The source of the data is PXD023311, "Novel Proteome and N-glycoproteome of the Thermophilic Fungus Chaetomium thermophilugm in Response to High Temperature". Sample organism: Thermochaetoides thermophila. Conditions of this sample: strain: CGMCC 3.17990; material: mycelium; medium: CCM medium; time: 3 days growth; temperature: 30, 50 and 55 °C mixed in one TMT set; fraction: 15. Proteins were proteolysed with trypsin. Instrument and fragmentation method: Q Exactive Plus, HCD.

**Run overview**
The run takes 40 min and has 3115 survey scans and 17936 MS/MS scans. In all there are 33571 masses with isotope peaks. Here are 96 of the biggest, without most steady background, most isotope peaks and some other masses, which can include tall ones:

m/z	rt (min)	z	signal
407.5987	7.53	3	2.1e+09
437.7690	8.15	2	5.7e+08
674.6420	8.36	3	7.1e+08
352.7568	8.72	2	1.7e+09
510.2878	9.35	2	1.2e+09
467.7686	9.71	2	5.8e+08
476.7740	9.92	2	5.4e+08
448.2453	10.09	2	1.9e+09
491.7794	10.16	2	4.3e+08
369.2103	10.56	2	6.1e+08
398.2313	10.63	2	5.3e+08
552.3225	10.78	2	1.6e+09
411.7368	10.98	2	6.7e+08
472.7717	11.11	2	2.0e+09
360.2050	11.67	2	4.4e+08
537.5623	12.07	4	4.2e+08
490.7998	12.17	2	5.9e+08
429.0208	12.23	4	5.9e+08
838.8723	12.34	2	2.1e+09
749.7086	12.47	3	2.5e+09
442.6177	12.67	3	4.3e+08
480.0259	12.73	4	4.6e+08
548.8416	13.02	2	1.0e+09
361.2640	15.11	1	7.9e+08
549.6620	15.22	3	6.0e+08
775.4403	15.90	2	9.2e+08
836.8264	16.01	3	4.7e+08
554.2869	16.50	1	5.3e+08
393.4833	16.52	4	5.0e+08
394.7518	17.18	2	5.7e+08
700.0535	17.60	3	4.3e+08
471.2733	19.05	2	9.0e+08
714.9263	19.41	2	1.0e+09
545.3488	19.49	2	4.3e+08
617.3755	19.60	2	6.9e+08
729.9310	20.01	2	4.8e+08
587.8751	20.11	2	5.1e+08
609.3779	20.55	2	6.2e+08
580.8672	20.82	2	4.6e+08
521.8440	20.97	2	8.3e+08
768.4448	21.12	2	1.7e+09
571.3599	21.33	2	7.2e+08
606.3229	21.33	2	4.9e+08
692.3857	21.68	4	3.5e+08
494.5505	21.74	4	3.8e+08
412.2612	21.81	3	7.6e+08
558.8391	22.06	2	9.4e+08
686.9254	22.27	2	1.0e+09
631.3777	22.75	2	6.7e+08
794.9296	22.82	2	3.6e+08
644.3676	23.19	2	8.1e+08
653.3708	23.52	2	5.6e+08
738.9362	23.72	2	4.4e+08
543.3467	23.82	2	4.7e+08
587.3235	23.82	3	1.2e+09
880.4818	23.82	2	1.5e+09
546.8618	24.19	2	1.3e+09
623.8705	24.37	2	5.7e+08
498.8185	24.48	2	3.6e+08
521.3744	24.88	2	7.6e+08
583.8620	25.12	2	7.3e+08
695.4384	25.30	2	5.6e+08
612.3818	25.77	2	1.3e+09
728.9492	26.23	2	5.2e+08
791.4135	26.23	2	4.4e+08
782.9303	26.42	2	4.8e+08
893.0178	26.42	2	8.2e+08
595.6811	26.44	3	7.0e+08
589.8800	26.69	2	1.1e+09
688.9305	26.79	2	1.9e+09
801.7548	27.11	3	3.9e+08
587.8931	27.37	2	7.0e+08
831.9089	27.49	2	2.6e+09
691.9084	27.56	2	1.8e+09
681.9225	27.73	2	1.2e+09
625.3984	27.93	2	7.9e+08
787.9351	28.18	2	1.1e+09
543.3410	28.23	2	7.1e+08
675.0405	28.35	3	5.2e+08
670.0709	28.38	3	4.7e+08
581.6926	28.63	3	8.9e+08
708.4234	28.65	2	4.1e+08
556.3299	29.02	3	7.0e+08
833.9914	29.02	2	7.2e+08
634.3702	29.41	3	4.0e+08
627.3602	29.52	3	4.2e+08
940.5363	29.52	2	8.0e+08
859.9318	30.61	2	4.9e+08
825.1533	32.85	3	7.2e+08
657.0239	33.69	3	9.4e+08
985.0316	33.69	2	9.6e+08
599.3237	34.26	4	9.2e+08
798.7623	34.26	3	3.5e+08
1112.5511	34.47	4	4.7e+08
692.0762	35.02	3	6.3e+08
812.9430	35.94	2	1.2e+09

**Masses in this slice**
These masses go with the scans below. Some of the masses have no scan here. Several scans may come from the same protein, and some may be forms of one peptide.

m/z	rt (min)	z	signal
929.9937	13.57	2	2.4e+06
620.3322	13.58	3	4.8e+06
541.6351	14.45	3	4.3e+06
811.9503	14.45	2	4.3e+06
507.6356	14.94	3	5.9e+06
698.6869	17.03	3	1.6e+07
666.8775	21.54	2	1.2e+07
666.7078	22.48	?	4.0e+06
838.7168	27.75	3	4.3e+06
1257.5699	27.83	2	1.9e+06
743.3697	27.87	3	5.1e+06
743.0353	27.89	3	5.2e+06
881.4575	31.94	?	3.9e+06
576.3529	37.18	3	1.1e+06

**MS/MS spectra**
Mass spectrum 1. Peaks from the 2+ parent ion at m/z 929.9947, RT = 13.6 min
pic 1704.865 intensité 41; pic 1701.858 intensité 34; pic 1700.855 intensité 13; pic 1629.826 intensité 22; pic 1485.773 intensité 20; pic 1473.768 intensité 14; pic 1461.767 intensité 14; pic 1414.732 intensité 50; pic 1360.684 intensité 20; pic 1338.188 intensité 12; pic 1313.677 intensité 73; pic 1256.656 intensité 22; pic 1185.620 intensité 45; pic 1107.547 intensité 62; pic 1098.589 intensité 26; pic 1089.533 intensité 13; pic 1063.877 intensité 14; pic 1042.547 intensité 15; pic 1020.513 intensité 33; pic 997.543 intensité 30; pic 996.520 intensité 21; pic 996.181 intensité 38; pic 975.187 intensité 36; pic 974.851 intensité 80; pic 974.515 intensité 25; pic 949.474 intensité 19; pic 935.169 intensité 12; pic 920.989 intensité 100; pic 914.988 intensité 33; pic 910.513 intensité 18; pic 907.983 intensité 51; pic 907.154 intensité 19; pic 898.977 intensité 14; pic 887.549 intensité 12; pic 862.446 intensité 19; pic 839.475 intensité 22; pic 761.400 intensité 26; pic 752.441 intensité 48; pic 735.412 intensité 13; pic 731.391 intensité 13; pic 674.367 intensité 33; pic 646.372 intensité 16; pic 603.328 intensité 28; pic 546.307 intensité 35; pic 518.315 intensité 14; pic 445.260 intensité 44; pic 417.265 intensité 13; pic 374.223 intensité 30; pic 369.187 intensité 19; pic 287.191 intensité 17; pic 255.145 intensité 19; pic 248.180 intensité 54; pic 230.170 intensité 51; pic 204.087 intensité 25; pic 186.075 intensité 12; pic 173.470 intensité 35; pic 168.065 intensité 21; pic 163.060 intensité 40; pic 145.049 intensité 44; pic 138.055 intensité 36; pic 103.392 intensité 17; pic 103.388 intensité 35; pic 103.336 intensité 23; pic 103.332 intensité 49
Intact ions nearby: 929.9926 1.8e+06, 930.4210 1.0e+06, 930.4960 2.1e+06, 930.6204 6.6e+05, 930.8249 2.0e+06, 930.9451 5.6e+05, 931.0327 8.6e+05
Fragment assignments: whole tag at 230.170, y2-NH3+ at 255.145, b1+ at 287.191, y4-NH3+ at 369.187, b2+ at 374.223, a3+ at 417.265, b3+ at 445.260, a4+ at 518.315, b4+ at 546.307, b5+ at 603.328, a6+ at 646.372, b6+ at 674.367, y8-NH3+ at 735.412, y8+ at 752.441, b7+ at 761.400, y9+ at 839.475, b8+ at 862.446, y10+ at 910.513, p-H2O++ at 920.989, b9+ at 949.474, y11+ at 997.543, b10+ at 1020.513, b11-H2O+ at 1089.533, y12+ at 1098.589, b11+ at 1107.547, y13+ at 1185.620, y14+ at 1256.656, y15+ at 1313.677, b14+ at 1360.684, y16+ at 1414.732, b15+ at 1473.768, y17+ at 1485.773
Best candidate: [+229.1629]-GSATGASTSASPGVLGGPR
Confidence in the match: 0.99
Source protein: Uncharacterized protein (CTHT_0056870, G0SCD9, Chaetomium thermophilum)

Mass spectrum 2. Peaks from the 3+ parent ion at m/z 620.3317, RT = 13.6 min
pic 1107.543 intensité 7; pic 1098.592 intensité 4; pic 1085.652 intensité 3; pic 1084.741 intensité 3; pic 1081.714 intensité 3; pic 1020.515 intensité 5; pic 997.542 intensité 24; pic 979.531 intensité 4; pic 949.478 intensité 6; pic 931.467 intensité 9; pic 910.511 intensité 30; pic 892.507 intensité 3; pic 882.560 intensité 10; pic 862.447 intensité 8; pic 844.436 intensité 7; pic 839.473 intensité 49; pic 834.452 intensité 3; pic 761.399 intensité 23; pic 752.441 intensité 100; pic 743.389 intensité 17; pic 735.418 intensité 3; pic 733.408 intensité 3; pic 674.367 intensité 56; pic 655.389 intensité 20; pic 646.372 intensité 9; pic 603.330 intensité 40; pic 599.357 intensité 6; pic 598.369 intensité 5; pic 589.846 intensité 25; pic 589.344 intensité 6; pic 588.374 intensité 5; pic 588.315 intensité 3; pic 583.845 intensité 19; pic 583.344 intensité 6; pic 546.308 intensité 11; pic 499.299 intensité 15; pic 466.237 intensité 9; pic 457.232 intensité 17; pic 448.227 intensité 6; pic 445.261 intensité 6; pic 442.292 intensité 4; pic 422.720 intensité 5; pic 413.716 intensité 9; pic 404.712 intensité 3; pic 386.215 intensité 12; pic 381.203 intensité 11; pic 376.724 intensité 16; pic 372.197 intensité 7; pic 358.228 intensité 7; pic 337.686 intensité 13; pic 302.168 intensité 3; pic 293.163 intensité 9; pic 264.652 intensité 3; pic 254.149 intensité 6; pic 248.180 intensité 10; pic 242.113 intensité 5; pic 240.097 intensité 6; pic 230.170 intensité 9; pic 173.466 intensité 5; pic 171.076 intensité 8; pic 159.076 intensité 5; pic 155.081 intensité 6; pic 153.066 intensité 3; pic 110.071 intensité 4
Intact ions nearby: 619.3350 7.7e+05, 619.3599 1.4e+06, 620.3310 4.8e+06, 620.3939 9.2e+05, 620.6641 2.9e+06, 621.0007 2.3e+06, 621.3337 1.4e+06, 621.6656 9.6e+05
Same neutral mass as scan 1, at another charge and at about the same time. The peaks in common include that scan's b9+, b10+, b11+, y8+, y9+, y10+, y11+ and y12+.
Fragment assignments: internal PG at 155.081, internal SA at 159.076, whole tag at 230.170, internal SPG at 242.113, internal PGV at 254.149, y8++ at 376.724, y4+ at 386.215, b3+ at 445.261, y5+ at 499.299, b4+ at 546.308, y6+ at 598.369, b5+ at 603.330, a6+ at 646.372, y7+ at 655.389, b6+ at 674.367, a7+ at 733.408, y8-NH3+ at 735.418, y17++ at 743.389, y8+ at 752.441, b7+ at 761.399, a8+ at 834.452, y9+ at 839.473, b8-H2O+ at 844.436, b8+ at 862.447, y10-H2O+ at 892.507, y10+ at 910.511, b9-H2O+ at 931.467, b9+ at 949.478, y11-H2O+ at 979.531, y11+ at 997.542, b10+ at 1020.515, y12+ at 1098.592, b11+ at 1107.543
Best candidate: [+229.1629]-GSATGASTSASPGVLGGPR
Confidence in the match: 0.99
Source protein: Uncharacterized protein (CTHT_0056870, G0SCD9, Chaetomium thermophilum)

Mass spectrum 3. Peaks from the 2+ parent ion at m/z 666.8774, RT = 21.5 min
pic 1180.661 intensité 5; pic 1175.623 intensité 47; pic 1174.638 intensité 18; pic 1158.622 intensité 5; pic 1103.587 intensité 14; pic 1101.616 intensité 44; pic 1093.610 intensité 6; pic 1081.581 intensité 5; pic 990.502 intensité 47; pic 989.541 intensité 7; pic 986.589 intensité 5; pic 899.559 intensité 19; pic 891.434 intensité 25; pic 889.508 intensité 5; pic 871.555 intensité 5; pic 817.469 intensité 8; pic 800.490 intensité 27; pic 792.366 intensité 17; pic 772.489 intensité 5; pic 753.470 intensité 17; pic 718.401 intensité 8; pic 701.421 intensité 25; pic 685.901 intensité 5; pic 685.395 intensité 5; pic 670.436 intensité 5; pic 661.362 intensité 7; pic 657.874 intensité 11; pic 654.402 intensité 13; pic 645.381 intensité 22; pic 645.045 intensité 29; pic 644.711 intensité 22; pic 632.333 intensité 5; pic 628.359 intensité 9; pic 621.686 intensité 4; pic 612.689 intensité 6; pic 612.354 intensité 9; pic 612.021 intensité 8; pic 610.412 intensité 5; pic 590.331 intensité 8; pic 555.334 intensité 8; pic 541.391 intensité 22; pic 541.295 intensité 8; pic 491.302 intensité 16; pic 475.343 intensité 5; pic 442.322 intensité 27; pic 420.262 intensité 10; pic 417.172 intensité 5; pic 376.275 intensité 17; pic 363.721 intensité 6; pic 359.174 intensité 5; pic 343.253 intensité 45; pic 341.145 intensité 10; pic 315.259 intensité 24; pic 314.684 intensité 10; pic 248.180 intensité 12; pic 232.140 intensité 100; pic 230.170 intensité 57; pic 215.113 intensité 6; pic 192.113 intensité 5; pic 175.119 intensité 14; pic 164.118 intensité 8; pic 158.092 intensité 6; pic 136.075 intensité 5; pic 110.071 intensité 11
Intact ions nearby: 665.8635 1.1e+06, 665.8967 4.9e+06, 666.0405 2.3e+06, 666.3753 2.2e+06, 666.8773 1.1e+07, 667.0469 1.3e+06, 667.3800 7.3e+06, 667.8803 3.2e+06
Fragment assignments: y1-NH3+ at 158.092, y1+ at 175.119, y2-NH3+ at 215.113, whole tag at 230.170, y2+ at 232.140, a1+ at 315.259, b1+ at 343.253, internal VVC[+57.0215] at 359.174, y4-NH3+ at 417.172, b2+ at 442.322, b3+ at 541.391, y6+ at 632.333, p-H2O++ at 657.874, b4+ at 701.421, a5+ at 772.489, y7+ at 792.366, b5+ at 800.490, y8+ at 891.434, b6+ at 899.559, b7+ at 986.589, y9+ at 990.502, b8+ at 1101.616
Best candidate: [+229.1629]-IVVC[+57.0215]VVSDGR
Confidence in the match: 0.99
Source protein: Chitin synthase (CTHT_0062640, G0SE66, Chaetomium thermophilum)

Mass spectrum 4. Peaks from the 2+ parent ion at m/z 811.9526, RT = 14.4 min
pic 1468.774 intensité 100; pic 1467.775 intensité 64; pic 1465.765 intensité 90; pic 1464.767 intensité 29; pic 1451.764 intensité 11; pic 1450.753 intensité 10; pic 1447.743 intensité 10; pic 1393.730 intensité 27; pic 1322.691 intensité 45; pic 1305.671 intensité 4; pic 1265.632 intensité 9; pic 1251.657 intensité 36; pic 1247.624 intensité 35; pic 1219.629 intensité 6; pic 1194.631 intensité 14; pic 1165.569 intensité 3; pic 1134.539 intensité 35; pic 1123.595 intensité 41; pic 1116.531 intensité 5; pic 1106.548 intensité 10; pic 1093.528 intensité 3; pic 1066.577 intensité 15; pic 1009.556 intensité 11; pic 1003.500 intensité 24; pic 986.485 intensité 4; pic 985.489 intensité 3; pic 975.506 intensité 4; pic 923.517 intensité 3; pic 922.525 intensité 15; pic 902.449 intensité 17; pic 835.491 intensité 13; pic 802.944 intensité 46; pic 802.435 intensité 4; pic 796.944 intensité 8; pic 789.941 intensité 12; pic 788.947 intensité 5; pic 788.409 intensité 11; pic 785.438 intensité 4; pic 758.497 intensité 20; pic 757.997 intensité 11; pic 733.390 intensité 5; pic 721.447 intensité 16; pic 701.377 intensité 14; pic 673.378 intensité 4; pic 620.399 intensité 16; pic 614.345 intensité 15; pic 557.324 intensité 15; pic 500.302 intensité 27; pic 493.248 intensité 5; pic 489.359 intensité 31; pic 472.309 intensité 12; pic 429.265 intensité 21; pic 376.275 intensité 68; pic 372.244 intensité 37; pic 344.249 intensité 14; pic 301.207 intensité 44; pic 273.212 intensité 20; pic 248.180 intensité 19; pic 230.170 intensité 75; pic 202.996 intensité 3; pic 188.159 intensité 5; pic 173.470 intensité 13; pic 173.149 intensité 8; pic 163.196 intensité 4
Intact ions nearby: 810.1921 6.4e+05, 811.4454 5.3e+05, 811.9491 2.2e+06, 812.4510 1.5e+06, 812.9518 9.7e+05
Fragment assignments: whole tag at 230.170, a1+ at 273.212, b1+ at 301.207, a2+ at 344.249, b2+ at 372.244, y1+ at 376.275, b3+ at 429.265, a4+ at 472.309, y2+ at 489.359, b4+ at 500.302, b5+ at 557.324, b6+ at 614.345, y3+ at 620.399, a7+ at 673.378, b7+ at 701.377, y4+ at 721.447, b8+ at 788.409, p-H2O++ at 802.944, y5+ at 835.491, b9+ at 902.449, y6+ at 922.525, a10+ at 975.506, b10-H2O+ at 985.489, b10-H2O+ M+1 at 986.485, b10+ at 1003.500, y7+ at 1009.556, y8+ at 1066.577, a11+ at 1106.548, b11-H2O+ at 1116.531, y9+ at 1123.595, b11+ at 1134.539, y10+ at 1194.631, a12+ at 1219.629, b12+ at 1247.624, y11+ at 1251.657, y12-NH3+ at 1305.671, y12+ at 1322.691
Best candidate: [+229.1629]-AAGAGGSSNTMLK[+229.1629]
Confidence in the match: 0.99
Source protein: Uncharacterized protein (CTHT_0056870, G0SCD9, Chaetomium thermophilum)

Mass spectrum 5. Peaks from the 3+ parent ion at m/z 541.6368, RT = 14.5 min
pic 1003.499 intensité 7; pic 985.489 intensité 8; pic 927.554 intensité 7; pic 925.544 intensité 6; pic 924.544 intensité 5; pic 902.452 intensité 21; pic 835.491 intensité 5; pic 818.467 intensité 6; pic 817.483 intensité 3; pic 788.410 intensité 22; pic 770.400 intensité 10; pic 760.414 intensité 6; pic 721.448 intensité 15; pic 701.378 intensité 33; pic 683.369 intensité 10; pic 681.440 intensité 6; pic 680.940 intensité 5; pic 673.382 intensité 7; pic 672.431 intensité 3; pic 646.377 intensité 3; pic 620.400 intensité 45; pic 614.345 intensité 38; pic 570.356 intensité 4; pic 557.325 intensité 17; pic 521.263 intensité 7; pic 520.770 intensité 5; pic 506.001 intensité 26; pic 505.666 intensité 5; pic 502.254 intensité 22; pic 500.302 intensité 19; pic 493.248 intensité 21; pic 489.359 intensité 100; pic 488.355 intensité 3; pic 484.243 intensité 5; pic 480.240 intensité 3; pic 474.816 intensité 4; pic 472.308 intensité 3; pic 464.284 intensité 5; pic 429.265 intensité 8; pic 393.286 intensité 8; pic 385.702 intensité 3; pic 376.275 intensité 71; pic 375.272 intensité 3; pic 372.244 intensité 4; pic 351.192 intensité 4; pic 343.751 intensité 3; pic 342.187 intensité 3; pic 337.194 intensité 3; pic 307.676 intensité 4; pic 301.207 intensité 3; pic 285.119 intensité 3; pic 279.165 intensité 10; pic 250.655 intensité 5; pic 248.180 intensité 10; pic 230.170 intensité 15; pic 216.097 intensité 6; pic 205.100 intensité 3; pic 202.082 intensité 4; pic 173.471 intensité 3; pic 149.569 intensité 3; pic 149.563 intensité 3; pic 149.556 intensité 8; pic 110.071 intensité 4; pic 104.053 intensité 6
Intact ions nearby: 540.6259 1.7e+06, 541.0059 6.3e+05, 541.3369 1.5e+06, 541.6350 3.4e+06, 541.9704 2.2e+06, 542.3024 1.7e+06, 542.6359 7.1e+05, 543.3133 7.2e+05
Same neutral mass as scan 4, in a different charge state and at about the same time. The peaks in common include scan 4's b8+, b9+, b10+, y1+, y2+, y3+, y4+ and y5+.
Fragment assignments: M immonium at 104.053, internal SN at 202.082, internal NT at 216.097, whole tag at 230.170, b1+ at 301.207, b2+ at 372.244, y1+ at 376.275, b3+ at 429.265, a4+ at 472.308, y2+ at 489.359, b4+ at 500.302, b5+ at 557.325, b6+ at 614.345, y3+ at 620.400, a7+ at 673.382, b7-H2O+ at 683.369, b7+ at 701.378, y4+ at 721.448, a8+ at 760.414, b8-H2O+ at 770.400, b8+ at 788.410, y5-H2O+ at 817.483, y5-NH3+ at 818.467, y5+ at 835.491, b9+ at 902.452, b10-H2O+ at 985.489, b10+ at 1003.499
Best candidate: [+229.1629]-AAGAGGSSNTMLK[+229.1629]
Confidence in the match: 0.99
Source protein: Uncharacterized protein (CTHT_0056870, G0SCD9, Chaetomium thermophilum)

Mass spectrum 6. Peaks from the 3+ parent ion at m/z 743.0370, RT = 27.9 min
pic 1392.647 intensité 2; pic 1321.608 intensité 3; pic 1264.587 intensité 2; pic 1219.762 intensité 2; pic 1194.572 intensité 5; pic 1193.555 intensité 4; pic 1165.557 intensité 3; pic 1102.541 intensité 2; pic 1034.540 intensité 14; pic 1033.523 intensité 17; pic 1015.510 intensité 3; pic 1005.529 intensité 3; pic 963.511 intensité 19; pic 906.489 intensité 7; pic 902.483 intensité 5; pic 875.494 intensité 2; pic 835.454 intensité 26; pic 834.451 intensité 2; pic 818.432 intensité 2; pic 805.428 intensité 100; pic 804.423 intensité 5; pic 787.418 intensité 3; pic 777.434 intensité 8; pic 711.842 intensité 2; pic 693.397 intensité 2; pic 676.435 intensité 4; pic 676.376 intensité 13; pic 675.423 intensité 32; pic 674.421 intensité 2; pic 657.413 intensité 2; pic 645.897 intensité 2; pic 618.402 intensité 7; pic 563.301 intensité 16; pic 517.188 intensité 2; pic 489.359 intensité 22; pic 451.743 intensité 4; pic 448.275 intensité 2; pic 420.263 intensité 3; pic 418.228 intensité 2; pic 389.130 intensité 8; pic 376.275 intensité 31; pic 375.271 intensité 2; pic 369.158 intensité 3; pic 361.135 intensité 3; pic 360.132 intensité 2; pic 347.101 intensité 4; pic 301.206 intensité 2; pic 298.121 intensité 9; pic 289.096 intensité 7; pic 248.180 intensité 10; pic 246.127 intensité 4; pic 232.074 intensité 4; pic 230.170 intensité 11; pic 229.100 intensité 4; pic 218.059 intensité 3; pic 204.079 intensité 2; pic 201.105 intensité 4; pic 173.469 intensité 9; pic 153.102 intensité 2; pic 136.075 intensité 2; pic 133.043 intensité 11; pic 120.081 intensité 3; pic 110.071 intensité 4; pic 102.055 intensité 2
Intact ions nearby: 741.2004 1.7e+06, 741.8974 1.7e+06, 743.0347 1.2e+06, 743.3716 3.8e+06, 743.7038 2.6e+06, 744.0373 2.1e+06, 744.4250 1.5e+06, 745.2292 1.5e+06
Fragment assignments: E immonium at 102.055, F immonium at 120.081, C(cam) immonium at 133.043, internal PM-CO at 201.105, internal C[+57.0215]A-CO at 204.079, internal C[+57.0215]G at 218.059, internal PM at 229.100, whole tag at 230.170, internal C[+57.0215]A at 232.074, internal C[+57.0215]AG at 289.096, b1+ at 301.206, internal C[+57.0215]GE at 347.101, internal C[+57.0215]AGA at 360.132, y1+ at 376.275, internal PMC[+57.0215] at 389.130, y5++ at 418.228, b2+ at 448.275, y2+ at 489.359, internal PMC[+57.0215]AG at 517.188, b3+ at 563.301, y3+ at 618.402, y4-H2O+ at 657.413, y4+ at 675.423, y11++ at 711.842, a5+ at 777.434, b5-H2O+ at 787.418, b5+ at 805.428, y5-NH3+ at 818.432, y5+ at 835.454, b6+ at 902.483, y6+ at 906.489, y7+ at 963.511, a7+ at 1005.529, b7-H2O+ at 1015.510, b7+ at 1033.523, y8+ at 1034.540, a8+ at 1165.557, b8+ at 1193.555, y9+ at 1194.572, b9+ at 1264.587, b10+ at 1321.608, b11+ at 1392.647
Best candidate: [+229.1629]-AFDLEPMC[+57.0215]AGAC[+57.0215]GEIK[+229.1629]
Confidence in the match: 0.99
Source protein: Chitin synthase (CTHT_0062640, G0SE66, Chaetomium thermophilum)

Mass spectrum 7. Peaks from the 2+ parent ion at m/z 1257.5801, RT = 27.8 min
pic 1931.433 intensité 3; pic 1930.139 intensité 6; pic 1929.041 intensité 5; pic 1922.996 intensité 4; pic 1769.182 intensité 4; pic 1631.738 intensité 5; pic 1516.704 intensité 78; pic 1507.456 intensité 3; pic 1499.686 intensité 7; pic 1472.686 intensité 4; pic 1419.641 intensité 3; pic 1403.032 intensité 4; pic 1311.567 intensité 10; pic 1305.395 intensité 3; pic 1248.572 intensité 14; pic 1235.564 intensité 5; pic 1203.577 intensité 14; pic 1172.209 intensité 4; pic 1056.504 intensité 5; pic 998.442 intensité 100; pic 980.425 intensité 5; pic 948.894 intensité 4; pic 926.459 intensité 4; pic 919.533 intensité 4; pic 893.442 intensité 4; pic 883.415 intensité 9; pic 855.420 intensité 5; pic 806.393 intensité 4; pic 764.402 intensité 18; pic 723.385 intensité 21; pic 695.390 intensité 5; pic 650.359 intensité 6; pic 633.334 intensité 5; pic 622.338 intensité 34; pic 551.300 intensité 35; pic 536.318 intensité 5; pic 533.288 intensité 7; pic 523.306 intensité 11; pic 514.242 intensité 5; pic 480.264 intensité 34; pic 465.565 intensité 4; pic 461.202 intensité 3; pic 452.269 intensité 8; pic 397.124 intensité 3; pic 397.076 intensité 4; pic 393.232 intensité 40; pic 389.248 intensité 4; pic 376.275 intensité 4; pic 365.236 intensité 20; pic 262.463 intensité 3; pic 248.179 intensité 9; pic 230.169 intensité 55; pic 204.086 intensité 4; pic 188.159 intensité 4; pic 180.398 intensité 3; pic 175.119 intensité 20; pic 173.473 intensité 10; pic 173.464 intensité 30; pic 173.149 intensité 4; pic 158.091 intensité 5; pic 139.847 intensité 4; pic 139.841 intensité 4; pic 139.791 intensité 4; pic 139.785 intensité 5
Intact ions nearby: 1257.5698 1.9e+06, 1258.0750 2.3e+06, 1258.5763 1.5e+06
Fragment assignments: y1-NH3+ at 158.091, y1+ at 175.119, whole tag at 230.169, a1+ at 365.236, y3+ at 389.248, b1+ at 393.232, a2+ at 452.269, internal PSEF at 461.202, b2+ at 480.264, a3+ at 523.306, b3-H2O+ at 533.288, y4+ at 536.318, b3+ at 551.300, b4+ at 622.338, y5-NH3+ at 633.334, y5+ at 650.359, a5+ at 695.390, b5+ at 723.385, y6+ at 764.402, a6+ at 855.420, b6+ at 883.415, y7+ at 893.442, b7-H2O+ at 980.425, b7+ at 998.442, y8+ at 1056.504, y9+ at 1203.577, p-H2O++ at 1248.572, b10+ at 1311.567, y11+ at 1419.641, y12-NH3+ at 1499.686, y12+ at 1516.704, y13+ at 1631.738
Best candidate: [+229.1629]-YSAATC[+57.0215]DPSEFYENNFTLR
Confidence in the match: 0.99
Source protein: Chitin synthase (CTHT_0062640, G0SE66, Chaetomium thermophilum)

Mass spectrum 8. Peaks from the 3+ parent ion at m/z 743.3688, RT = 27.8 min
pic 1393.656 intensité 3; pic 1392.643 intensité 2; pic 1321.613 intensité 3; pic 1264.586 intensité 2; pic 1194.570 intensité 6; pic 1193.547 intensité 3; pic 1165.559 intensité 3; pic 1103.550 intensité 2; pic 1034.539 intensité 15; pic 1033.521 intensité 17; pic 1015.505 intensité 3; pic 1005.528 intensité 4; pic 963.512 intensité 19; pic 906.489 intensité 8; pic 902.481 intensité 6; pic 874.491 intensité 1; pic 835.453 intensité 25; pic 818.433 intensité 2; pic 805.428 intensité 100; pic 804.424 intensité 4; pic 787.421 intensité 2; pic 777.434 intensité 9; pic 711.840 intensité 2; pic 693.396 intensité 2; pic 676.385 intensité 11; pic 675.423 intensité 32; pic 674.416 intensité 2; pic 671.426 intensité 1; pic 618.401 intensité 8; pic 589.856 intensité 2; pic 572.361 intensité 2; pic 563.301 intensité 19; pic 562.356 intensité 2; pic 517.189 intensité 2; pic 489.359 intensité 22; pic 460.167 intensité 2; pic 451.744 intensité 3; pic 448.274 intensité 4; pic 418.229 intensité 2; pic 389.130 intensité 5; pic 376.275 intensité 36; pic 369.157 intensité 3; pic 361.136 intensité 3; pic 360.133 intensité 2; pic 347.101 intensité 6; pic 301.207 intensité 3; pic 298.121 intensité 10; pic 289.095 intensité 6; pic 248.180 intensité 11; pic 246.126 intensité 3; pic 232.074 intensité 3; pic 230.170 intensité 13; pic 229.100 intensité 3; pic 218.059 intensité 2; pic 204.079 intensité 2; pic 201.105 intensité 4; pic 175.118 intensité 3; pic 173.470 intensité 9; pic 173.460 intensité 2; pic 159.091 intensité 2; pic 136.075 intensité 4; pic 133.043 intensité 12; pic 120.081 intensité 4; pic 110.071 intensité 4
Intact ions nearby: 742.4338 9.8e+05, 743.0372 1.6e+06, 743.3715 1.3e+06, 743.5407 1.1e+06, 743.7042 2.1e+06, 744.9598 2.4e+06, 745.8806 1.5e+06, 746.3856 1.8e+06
Fragment assignments: F immonium at 120.081, C(cam) immonium at 133.043, internal PM-CO at 201.105, internal C[+57.0215]A-CO at 204.079, internal C[+57.0215]G at 218.059, internal PM at 229.100, whole tag at 230.170, internal C[+57.0215]A at 232.074, internal C[+57.0215]AG at 289.095, b1+ at 301.207, internal C[+57.0215]GE at 347.101, internal C[+57.0215]AGA at 360.133, y1+ at 376.275, internal PMC[+57.0215] at 389.130, y5++ at 418.229, b2+ at 448.274, internal PMC[+57.0215]A at 460.167, y2+ at 489.359, internal PMC[+57.0215]AG at 517.189, b3+ at 563.301, y3+ at 618.401, y4+ at 675.423, b4+ at 676.385, y11++ at 711.840, a5+ at 777.434, b5-H2O+ at 787.421, b5+ at 805.428, y5-NH3+ at 818.433, y5+ at 835.453, a6+ at 874.491, b6+ at 902.481, y6+ at 906.489, y7+ at 963.512, a7+ at 1005.528, b7-H2O+ at 1015.505, b7+ at 1033.521, y8+ at 1034.539, a8+ at 1165.559, b8+ at 1193.547, y9+ at 1194.570, b9+ at 1264.586, b10+ at 1321.613, b11+ at 1392.643, b11+ M+1 at 1393.656
Best candidate: [+229.1629]-AFDLEPMC[+57.0215]AGAC[+57.0215]GEIK[+229.1629] via the M+1 peak
Confidence in the match: 0.99
Source protein: Chitin synthase (CTHT_0062640, G0SE66, Chaetomium thermophilum)

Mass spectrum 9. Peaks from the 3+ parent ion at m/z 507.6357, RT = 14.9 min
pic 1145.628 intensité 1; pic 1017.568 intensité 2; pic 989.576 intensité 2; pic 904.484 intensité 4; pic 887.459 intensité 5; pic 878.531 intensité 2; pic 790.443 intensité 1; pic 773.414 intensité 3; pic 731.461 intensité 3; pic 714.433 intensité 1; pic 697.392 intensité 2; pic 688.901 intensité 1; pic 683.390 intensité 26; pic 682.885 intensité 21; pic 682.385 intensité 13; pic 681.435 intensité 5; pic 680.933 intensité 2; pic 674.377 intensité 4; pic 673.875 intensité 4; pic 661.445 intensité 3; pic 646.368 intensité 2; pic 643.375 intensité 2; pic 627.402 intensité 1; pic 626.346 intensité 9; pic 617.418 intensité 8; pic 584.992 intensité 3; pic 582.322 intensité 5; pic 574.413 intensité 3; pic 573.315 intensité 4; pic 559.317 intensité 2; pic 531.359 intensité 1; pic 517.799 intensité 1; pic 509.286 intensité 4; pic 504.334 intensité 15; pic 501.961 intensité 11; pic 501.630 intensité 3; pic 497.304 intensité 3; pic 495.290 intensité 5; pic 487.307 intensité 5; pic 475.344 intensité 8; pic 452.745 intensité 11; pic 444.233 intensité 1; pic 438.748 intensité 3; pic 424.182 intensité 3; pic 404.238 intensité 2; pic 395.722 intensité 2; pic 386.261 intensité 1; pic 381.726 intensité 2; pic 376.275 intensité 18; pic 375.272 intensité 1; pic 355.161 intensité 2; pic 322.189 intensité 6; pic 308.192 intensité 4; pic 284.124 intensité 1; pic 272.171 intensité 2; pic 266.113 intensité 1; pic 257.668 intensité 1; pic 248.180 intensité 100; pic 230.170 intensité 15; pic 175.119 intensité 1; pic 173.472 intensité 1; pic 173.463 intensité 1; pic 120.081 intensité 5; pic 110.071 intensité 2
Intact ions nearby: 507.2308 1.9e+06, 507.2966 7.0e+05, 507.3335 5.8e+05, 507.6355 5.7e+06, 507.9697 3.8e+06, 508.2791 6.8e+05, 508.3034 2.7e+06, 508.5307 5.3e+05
Fragment assignments: F immonium at 120.081, whole tag at 230.170, b2++ at 257.668, b3++ at 322.189, y1+ at 376.275, b4++ at 395.722, b5-NH3++ at 444.233, b5++ at 452.745, y2-NH3+ at 487.307, b2-NH3+ at 497.304, p-H2O+++ at 501.630, p-NH3+++ at 501.961, y2+ at 504.334, b6++ at 509.286, y7-H2O++ at 559.317, b7++ at 573.315, y3+ at 617.418, b3-NH3+ at 626.346, b3+ at 643.375, y4-NH3+ at 714.433, y4+ at 731.461, b4-NH3+ at 773.414, b4+ at 790.443, y5+ at 878.531, b5-NH3+ at 887.459, b5+ at 904.484, a6+ at 989.576, b6+ at 1017.568, b7+ at 1145.628
Best candidate: [+229.1629]-RQEFNLQK[+229.1629]
Confidence in the match: 0.99
Source protein: Structural maintenance of chromosomes protein (CTHT_0066330, G0SGH3, Chaetomium thermophilum)

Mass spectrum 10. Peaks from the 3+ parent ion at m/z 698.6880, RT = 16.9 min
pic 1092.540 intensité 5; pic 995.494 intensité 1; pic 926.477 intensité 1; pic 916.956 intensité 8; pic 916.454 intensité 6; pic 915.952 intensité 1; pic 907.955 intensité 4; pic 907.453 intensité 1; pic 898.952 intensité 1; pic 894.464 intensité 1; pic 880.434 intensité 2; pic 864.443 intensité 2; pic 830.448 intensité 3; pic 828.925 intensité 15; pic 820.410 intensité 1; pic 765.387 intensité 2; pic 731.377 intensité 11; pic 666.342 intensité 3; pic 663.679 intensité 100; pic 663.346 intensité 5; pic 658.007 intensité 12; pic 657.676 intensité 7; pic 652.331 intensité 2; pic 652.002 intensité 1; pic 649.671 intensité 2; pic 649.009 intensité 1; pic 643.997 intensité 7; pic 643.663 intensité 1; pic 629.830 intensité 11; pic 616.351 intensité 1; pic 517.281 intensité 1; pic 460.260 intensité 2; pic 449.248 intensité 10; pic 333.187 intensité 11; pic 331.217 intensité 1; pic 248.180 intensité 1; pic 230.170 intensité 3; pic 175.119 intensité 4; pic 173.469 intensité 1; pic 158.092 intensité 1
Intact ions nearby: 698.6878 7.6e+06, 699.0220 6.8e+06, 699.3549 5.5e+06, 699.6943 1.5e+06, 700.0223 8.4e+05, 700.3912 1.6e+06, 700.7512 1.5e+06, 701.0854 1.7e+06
Fragment assignments: y1-NH3+ at 158.092, y1+ at 175.119, whole tag at 230.170, b1+ at 331.217, y3+ at 333.187, b2+ at 460.260, b3+ at 517.281, b4+ at 616.351, b5+ at 731.377, b6+ at 830.448, b14-H2O++ at 907.955, b14++ at 916.956, b8+ at 1092.540
Best candidate: [+229.1629]-TEGVDVFDM[+57.0215]RPLDASR
Confidence in the match: 0.45
Not ruled out: [+229.1629]-TEGVDVFDMRPLD[+57.0215]ASR (prob. 0.25); other (prob. 0.30)
The fragments leave the site open.
Source protein: Cytochrome c oxidase subunit 4, mitochondrial (CTHT_0072400, G0SFW7, Chaetomium thermophilum), if the peptide is right

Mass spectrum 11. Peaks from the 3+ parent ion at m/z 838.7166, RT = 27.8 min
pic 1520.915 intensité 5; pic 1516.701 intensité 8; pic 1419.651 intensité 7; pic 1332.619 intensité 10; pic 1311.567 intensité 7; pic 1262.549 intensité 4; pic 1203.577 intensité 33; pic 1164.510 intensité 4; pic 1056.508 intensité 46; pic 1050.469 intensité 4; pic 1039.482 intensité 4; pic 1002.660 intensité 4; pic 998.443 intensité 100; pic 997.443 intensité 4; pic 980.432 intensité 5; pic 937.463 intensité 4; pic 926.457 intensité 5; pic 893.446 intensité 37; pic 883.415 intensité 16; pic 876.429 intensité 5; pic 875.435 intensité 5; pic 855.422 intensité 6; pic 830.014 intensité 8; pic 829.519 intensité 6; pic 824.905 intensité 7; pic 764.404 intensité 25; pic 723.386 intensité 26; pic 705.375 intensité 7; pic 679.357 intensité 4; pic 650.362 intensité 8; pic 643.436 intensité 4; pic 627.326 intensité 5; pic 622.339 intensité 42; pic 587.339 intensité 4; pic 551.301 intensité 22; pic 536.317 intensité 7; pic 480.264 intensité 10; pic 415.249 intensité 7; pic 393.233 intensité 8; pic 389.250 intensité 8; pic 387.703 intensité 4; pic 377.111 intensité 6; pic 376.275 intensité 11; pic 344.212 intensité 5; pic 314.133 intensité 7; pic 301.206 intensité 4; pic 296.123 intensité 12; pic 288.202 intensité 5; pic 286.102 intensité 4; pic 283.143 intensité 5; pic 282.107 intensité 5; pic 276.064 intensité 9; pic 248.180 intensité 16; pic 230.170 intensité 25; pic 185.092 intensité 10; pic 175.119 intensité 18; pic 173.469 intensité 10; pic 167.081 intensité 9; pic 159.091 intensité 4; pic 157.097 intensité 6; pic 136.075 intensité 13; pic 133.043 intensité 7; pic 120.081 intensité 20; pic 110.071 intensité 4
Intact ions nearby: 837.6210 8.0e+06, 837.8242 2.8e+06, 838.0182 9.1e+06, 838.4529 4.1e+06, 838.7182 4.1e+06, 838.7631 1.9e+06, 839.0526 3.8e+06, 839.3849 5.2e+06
The same neutral mass as scan 7, at another charge and at about the same time. Recurring here: scan 7's y4+, y5+, y6+, y7+, y8+, y9+, y11+ and y12+.
Fragment assignments: F immonium at 120.081, C(cam) immonium at 133.043, Y immonium at 136.075, internal PS-CO at 157.097, internal PS-H2O at 167.081, y1+ at 175.119, internal PS at 185.092, whole tag at 230.170, internal C[+57.0215]D at 276.064, y2+ at 288.202, internal PSE-H2O at 296.123, internal PSE at 314.133, internal TC[+57.0215]D at 377.111, y3+ at 389.250, b1+ at 393.233, b2+ at 480.264, y4+ at 536.317, b3+ at 551.301, b4+ at 622.339, y5+ at 650.362, b5-H2O+ at 705.375, b5+ at 723.386, y6+ at 764.404, a6+ at 855.422, y7-H2O+ at 875.435, b6+ at 883.415, y7+ at 893.446, b7-H2O+ at 980.432, b7+ at 998.443, y8-NH3+ at 1039.482, y8+ at 1056.508, b9-H2O+ at 1164.510, y9+ at 1203.577, b10+ at 1311.567, y10+ at 1332.619, y11+ at 1419.651, y12+ at 1516.701
Best candidate: [+229.1629]-YSAATC[+57.0215]DPSEFYENNFTLR
Confidence in the match: 0.99
Source protein: Chitin synthase (CTHT_0062640, G0SE66, Chaetomium thermophilum)

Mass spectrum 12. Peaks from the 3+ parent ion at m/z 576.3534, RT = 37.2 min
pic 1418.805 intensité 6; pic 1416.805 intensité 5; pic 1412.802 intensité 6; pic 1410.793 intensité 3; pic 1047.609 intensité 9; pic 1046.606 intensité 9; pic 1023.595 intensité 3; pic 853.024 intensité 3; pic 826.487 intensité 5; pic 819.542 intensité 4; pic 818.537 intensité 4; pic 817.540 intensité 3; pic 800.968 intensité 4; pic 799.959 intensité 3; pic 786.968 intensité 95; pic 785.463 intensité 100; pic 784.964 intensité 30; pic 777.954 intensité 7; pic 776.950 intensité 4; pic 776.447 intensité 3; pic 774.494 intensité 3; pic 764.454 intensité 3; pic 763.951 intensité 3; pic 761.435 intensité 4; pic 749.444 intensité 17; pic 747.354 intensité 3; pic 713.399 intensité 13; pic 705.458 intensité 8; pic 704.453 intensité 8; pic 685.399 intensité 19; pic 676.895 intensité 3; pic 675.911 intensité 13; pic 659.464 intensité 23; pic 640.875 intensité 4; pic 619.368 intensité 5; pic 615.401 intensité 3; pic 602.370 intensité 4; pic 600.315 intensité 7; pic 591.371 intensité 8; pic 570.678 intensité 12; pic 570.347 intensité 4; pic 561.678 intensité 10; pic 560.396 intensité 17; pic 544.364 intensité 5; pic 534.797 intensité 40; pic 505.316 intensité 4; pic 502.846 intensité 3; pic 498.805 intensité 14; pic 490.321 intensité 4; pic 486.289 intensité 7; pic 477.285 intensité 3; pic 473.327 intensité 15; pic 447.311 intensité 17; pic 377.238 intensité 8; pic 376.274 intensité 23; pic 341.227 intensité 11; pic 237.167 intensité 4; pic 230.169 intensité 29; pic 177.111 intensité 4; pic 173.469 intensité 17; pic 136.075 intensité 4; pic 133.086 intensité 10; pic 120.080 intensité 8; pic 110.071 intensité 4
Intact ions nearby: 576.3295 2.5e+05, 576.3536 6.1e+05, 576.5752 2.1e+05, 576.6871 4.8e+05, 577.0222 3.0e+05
Fragment assignments: F immonium at 120.080, whole tag at 230.169, y1+ at 376.274, b1+ at 377.238, y2+ at 447.311, b2+ at 490.321, y3+ at 560.396, p-H2O+++ at 570.347, p-NH3+++ at 570.678, b3+ at 591.371, y9++ at 619.368, y4+ at 659.464, y10++ at 675.911, b4+ at 704.453, b5+ at 817.540, y7+ at 1023.595
Best candidate: [+229.1629]-FLTILNDVLAK[+229.1629] with a sodium ion in place of a proton (+21.982 Da); the site is not settled
Confidence in the match: 0.90
Source protein: Uncharacterized protein (CTHT_0051150, G0SDB2, Chaetomium thermophilum)

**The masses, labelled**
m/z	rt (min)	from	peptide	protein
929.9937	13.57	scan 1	[+229.1629]-GSATGASTSASPGVLGGPR	Uncharacterized protein (G0SCD9)
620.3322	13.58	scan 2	[+229.1629]-GSATGASTSASPGVLGGPR	Uncharacterized protein (G0SCD9)
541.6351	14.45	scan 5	[+229.1629]-AAGAGGSSNTMLK[+229.1629]	Uncharacterized protein (G0SCD9)
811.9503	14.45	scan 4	[+229.1629]-AAGAGGSSNTMLK[+229.1629]	Uncharacterized protein (G0SCD9)
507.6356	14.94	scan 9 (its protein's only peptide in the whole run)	[+229.1629]-RQEFNLQK[+229.1629]	Structural maintenance of chromosomes protein (G0SGH3) (rests on one peptide)
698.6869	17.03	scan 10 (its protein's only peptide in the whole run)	[+229.1629]-TEGVDVFDM[+57.0215]RPLDASR (only a guess)	Cytochrome c oxidase subunit 4, mitochondrial (G0SFW7), if the peptide is right (rests on one peptide)
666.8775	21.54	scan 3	[+229.1629]-IVVC[+57.0215]VVSDGR	Chitin synthase (G0SE66)
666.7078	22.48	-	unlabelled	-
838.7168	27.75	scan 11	[+229.1629]-YSAATC[+57.0215]DPSEFYENNFTLR	Chitin synthase (G0SE66)
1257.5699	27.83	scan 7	[+229.1629]-YSAATC[+57.0215]DPSEFYENNFTLR	Chitin synthase (G0SE66)
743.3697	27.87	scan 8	[+229.1629]-AFDLEPMC[+57.0215]AGAC[+57.0215]GEIK[+229.1629] via the M+1 peak	Chitin synthase (G0SE66)
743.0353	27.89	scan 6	[+229.1629]-AFDLEPMC[+57.0215]AGAC[+57.0215]GEIK[+229.1629]	Chitin synthase (G0SE66)
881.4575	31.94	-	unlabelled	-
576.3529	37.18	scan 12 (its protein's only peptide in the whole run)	[+229.1629]-FLTILNDVLAK[+229.1629] and a sodium ion in place of a proton (+21.982 Da), position not fixed by the fragments	Uncharacterized protein (G0SDB2) (rests on one peptide)

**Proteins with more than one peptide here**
- Scans 1, 2, 4 and 5: 2 peptides of Uncharacterized protein (CTHT_0056870, G0SCD9, Chaetomium thermophilum). These scans cover residues 16-34 and 70-82 of its 148 residues.
- Scans 3, 6, 7, 8 and 11: 3 peptides of Chitin synthase (CTHT_0062640, G0SE66, Chaetomium thermophilum). These scans cover residues 186-204, 261-270 and 383-398 of its 890 residues.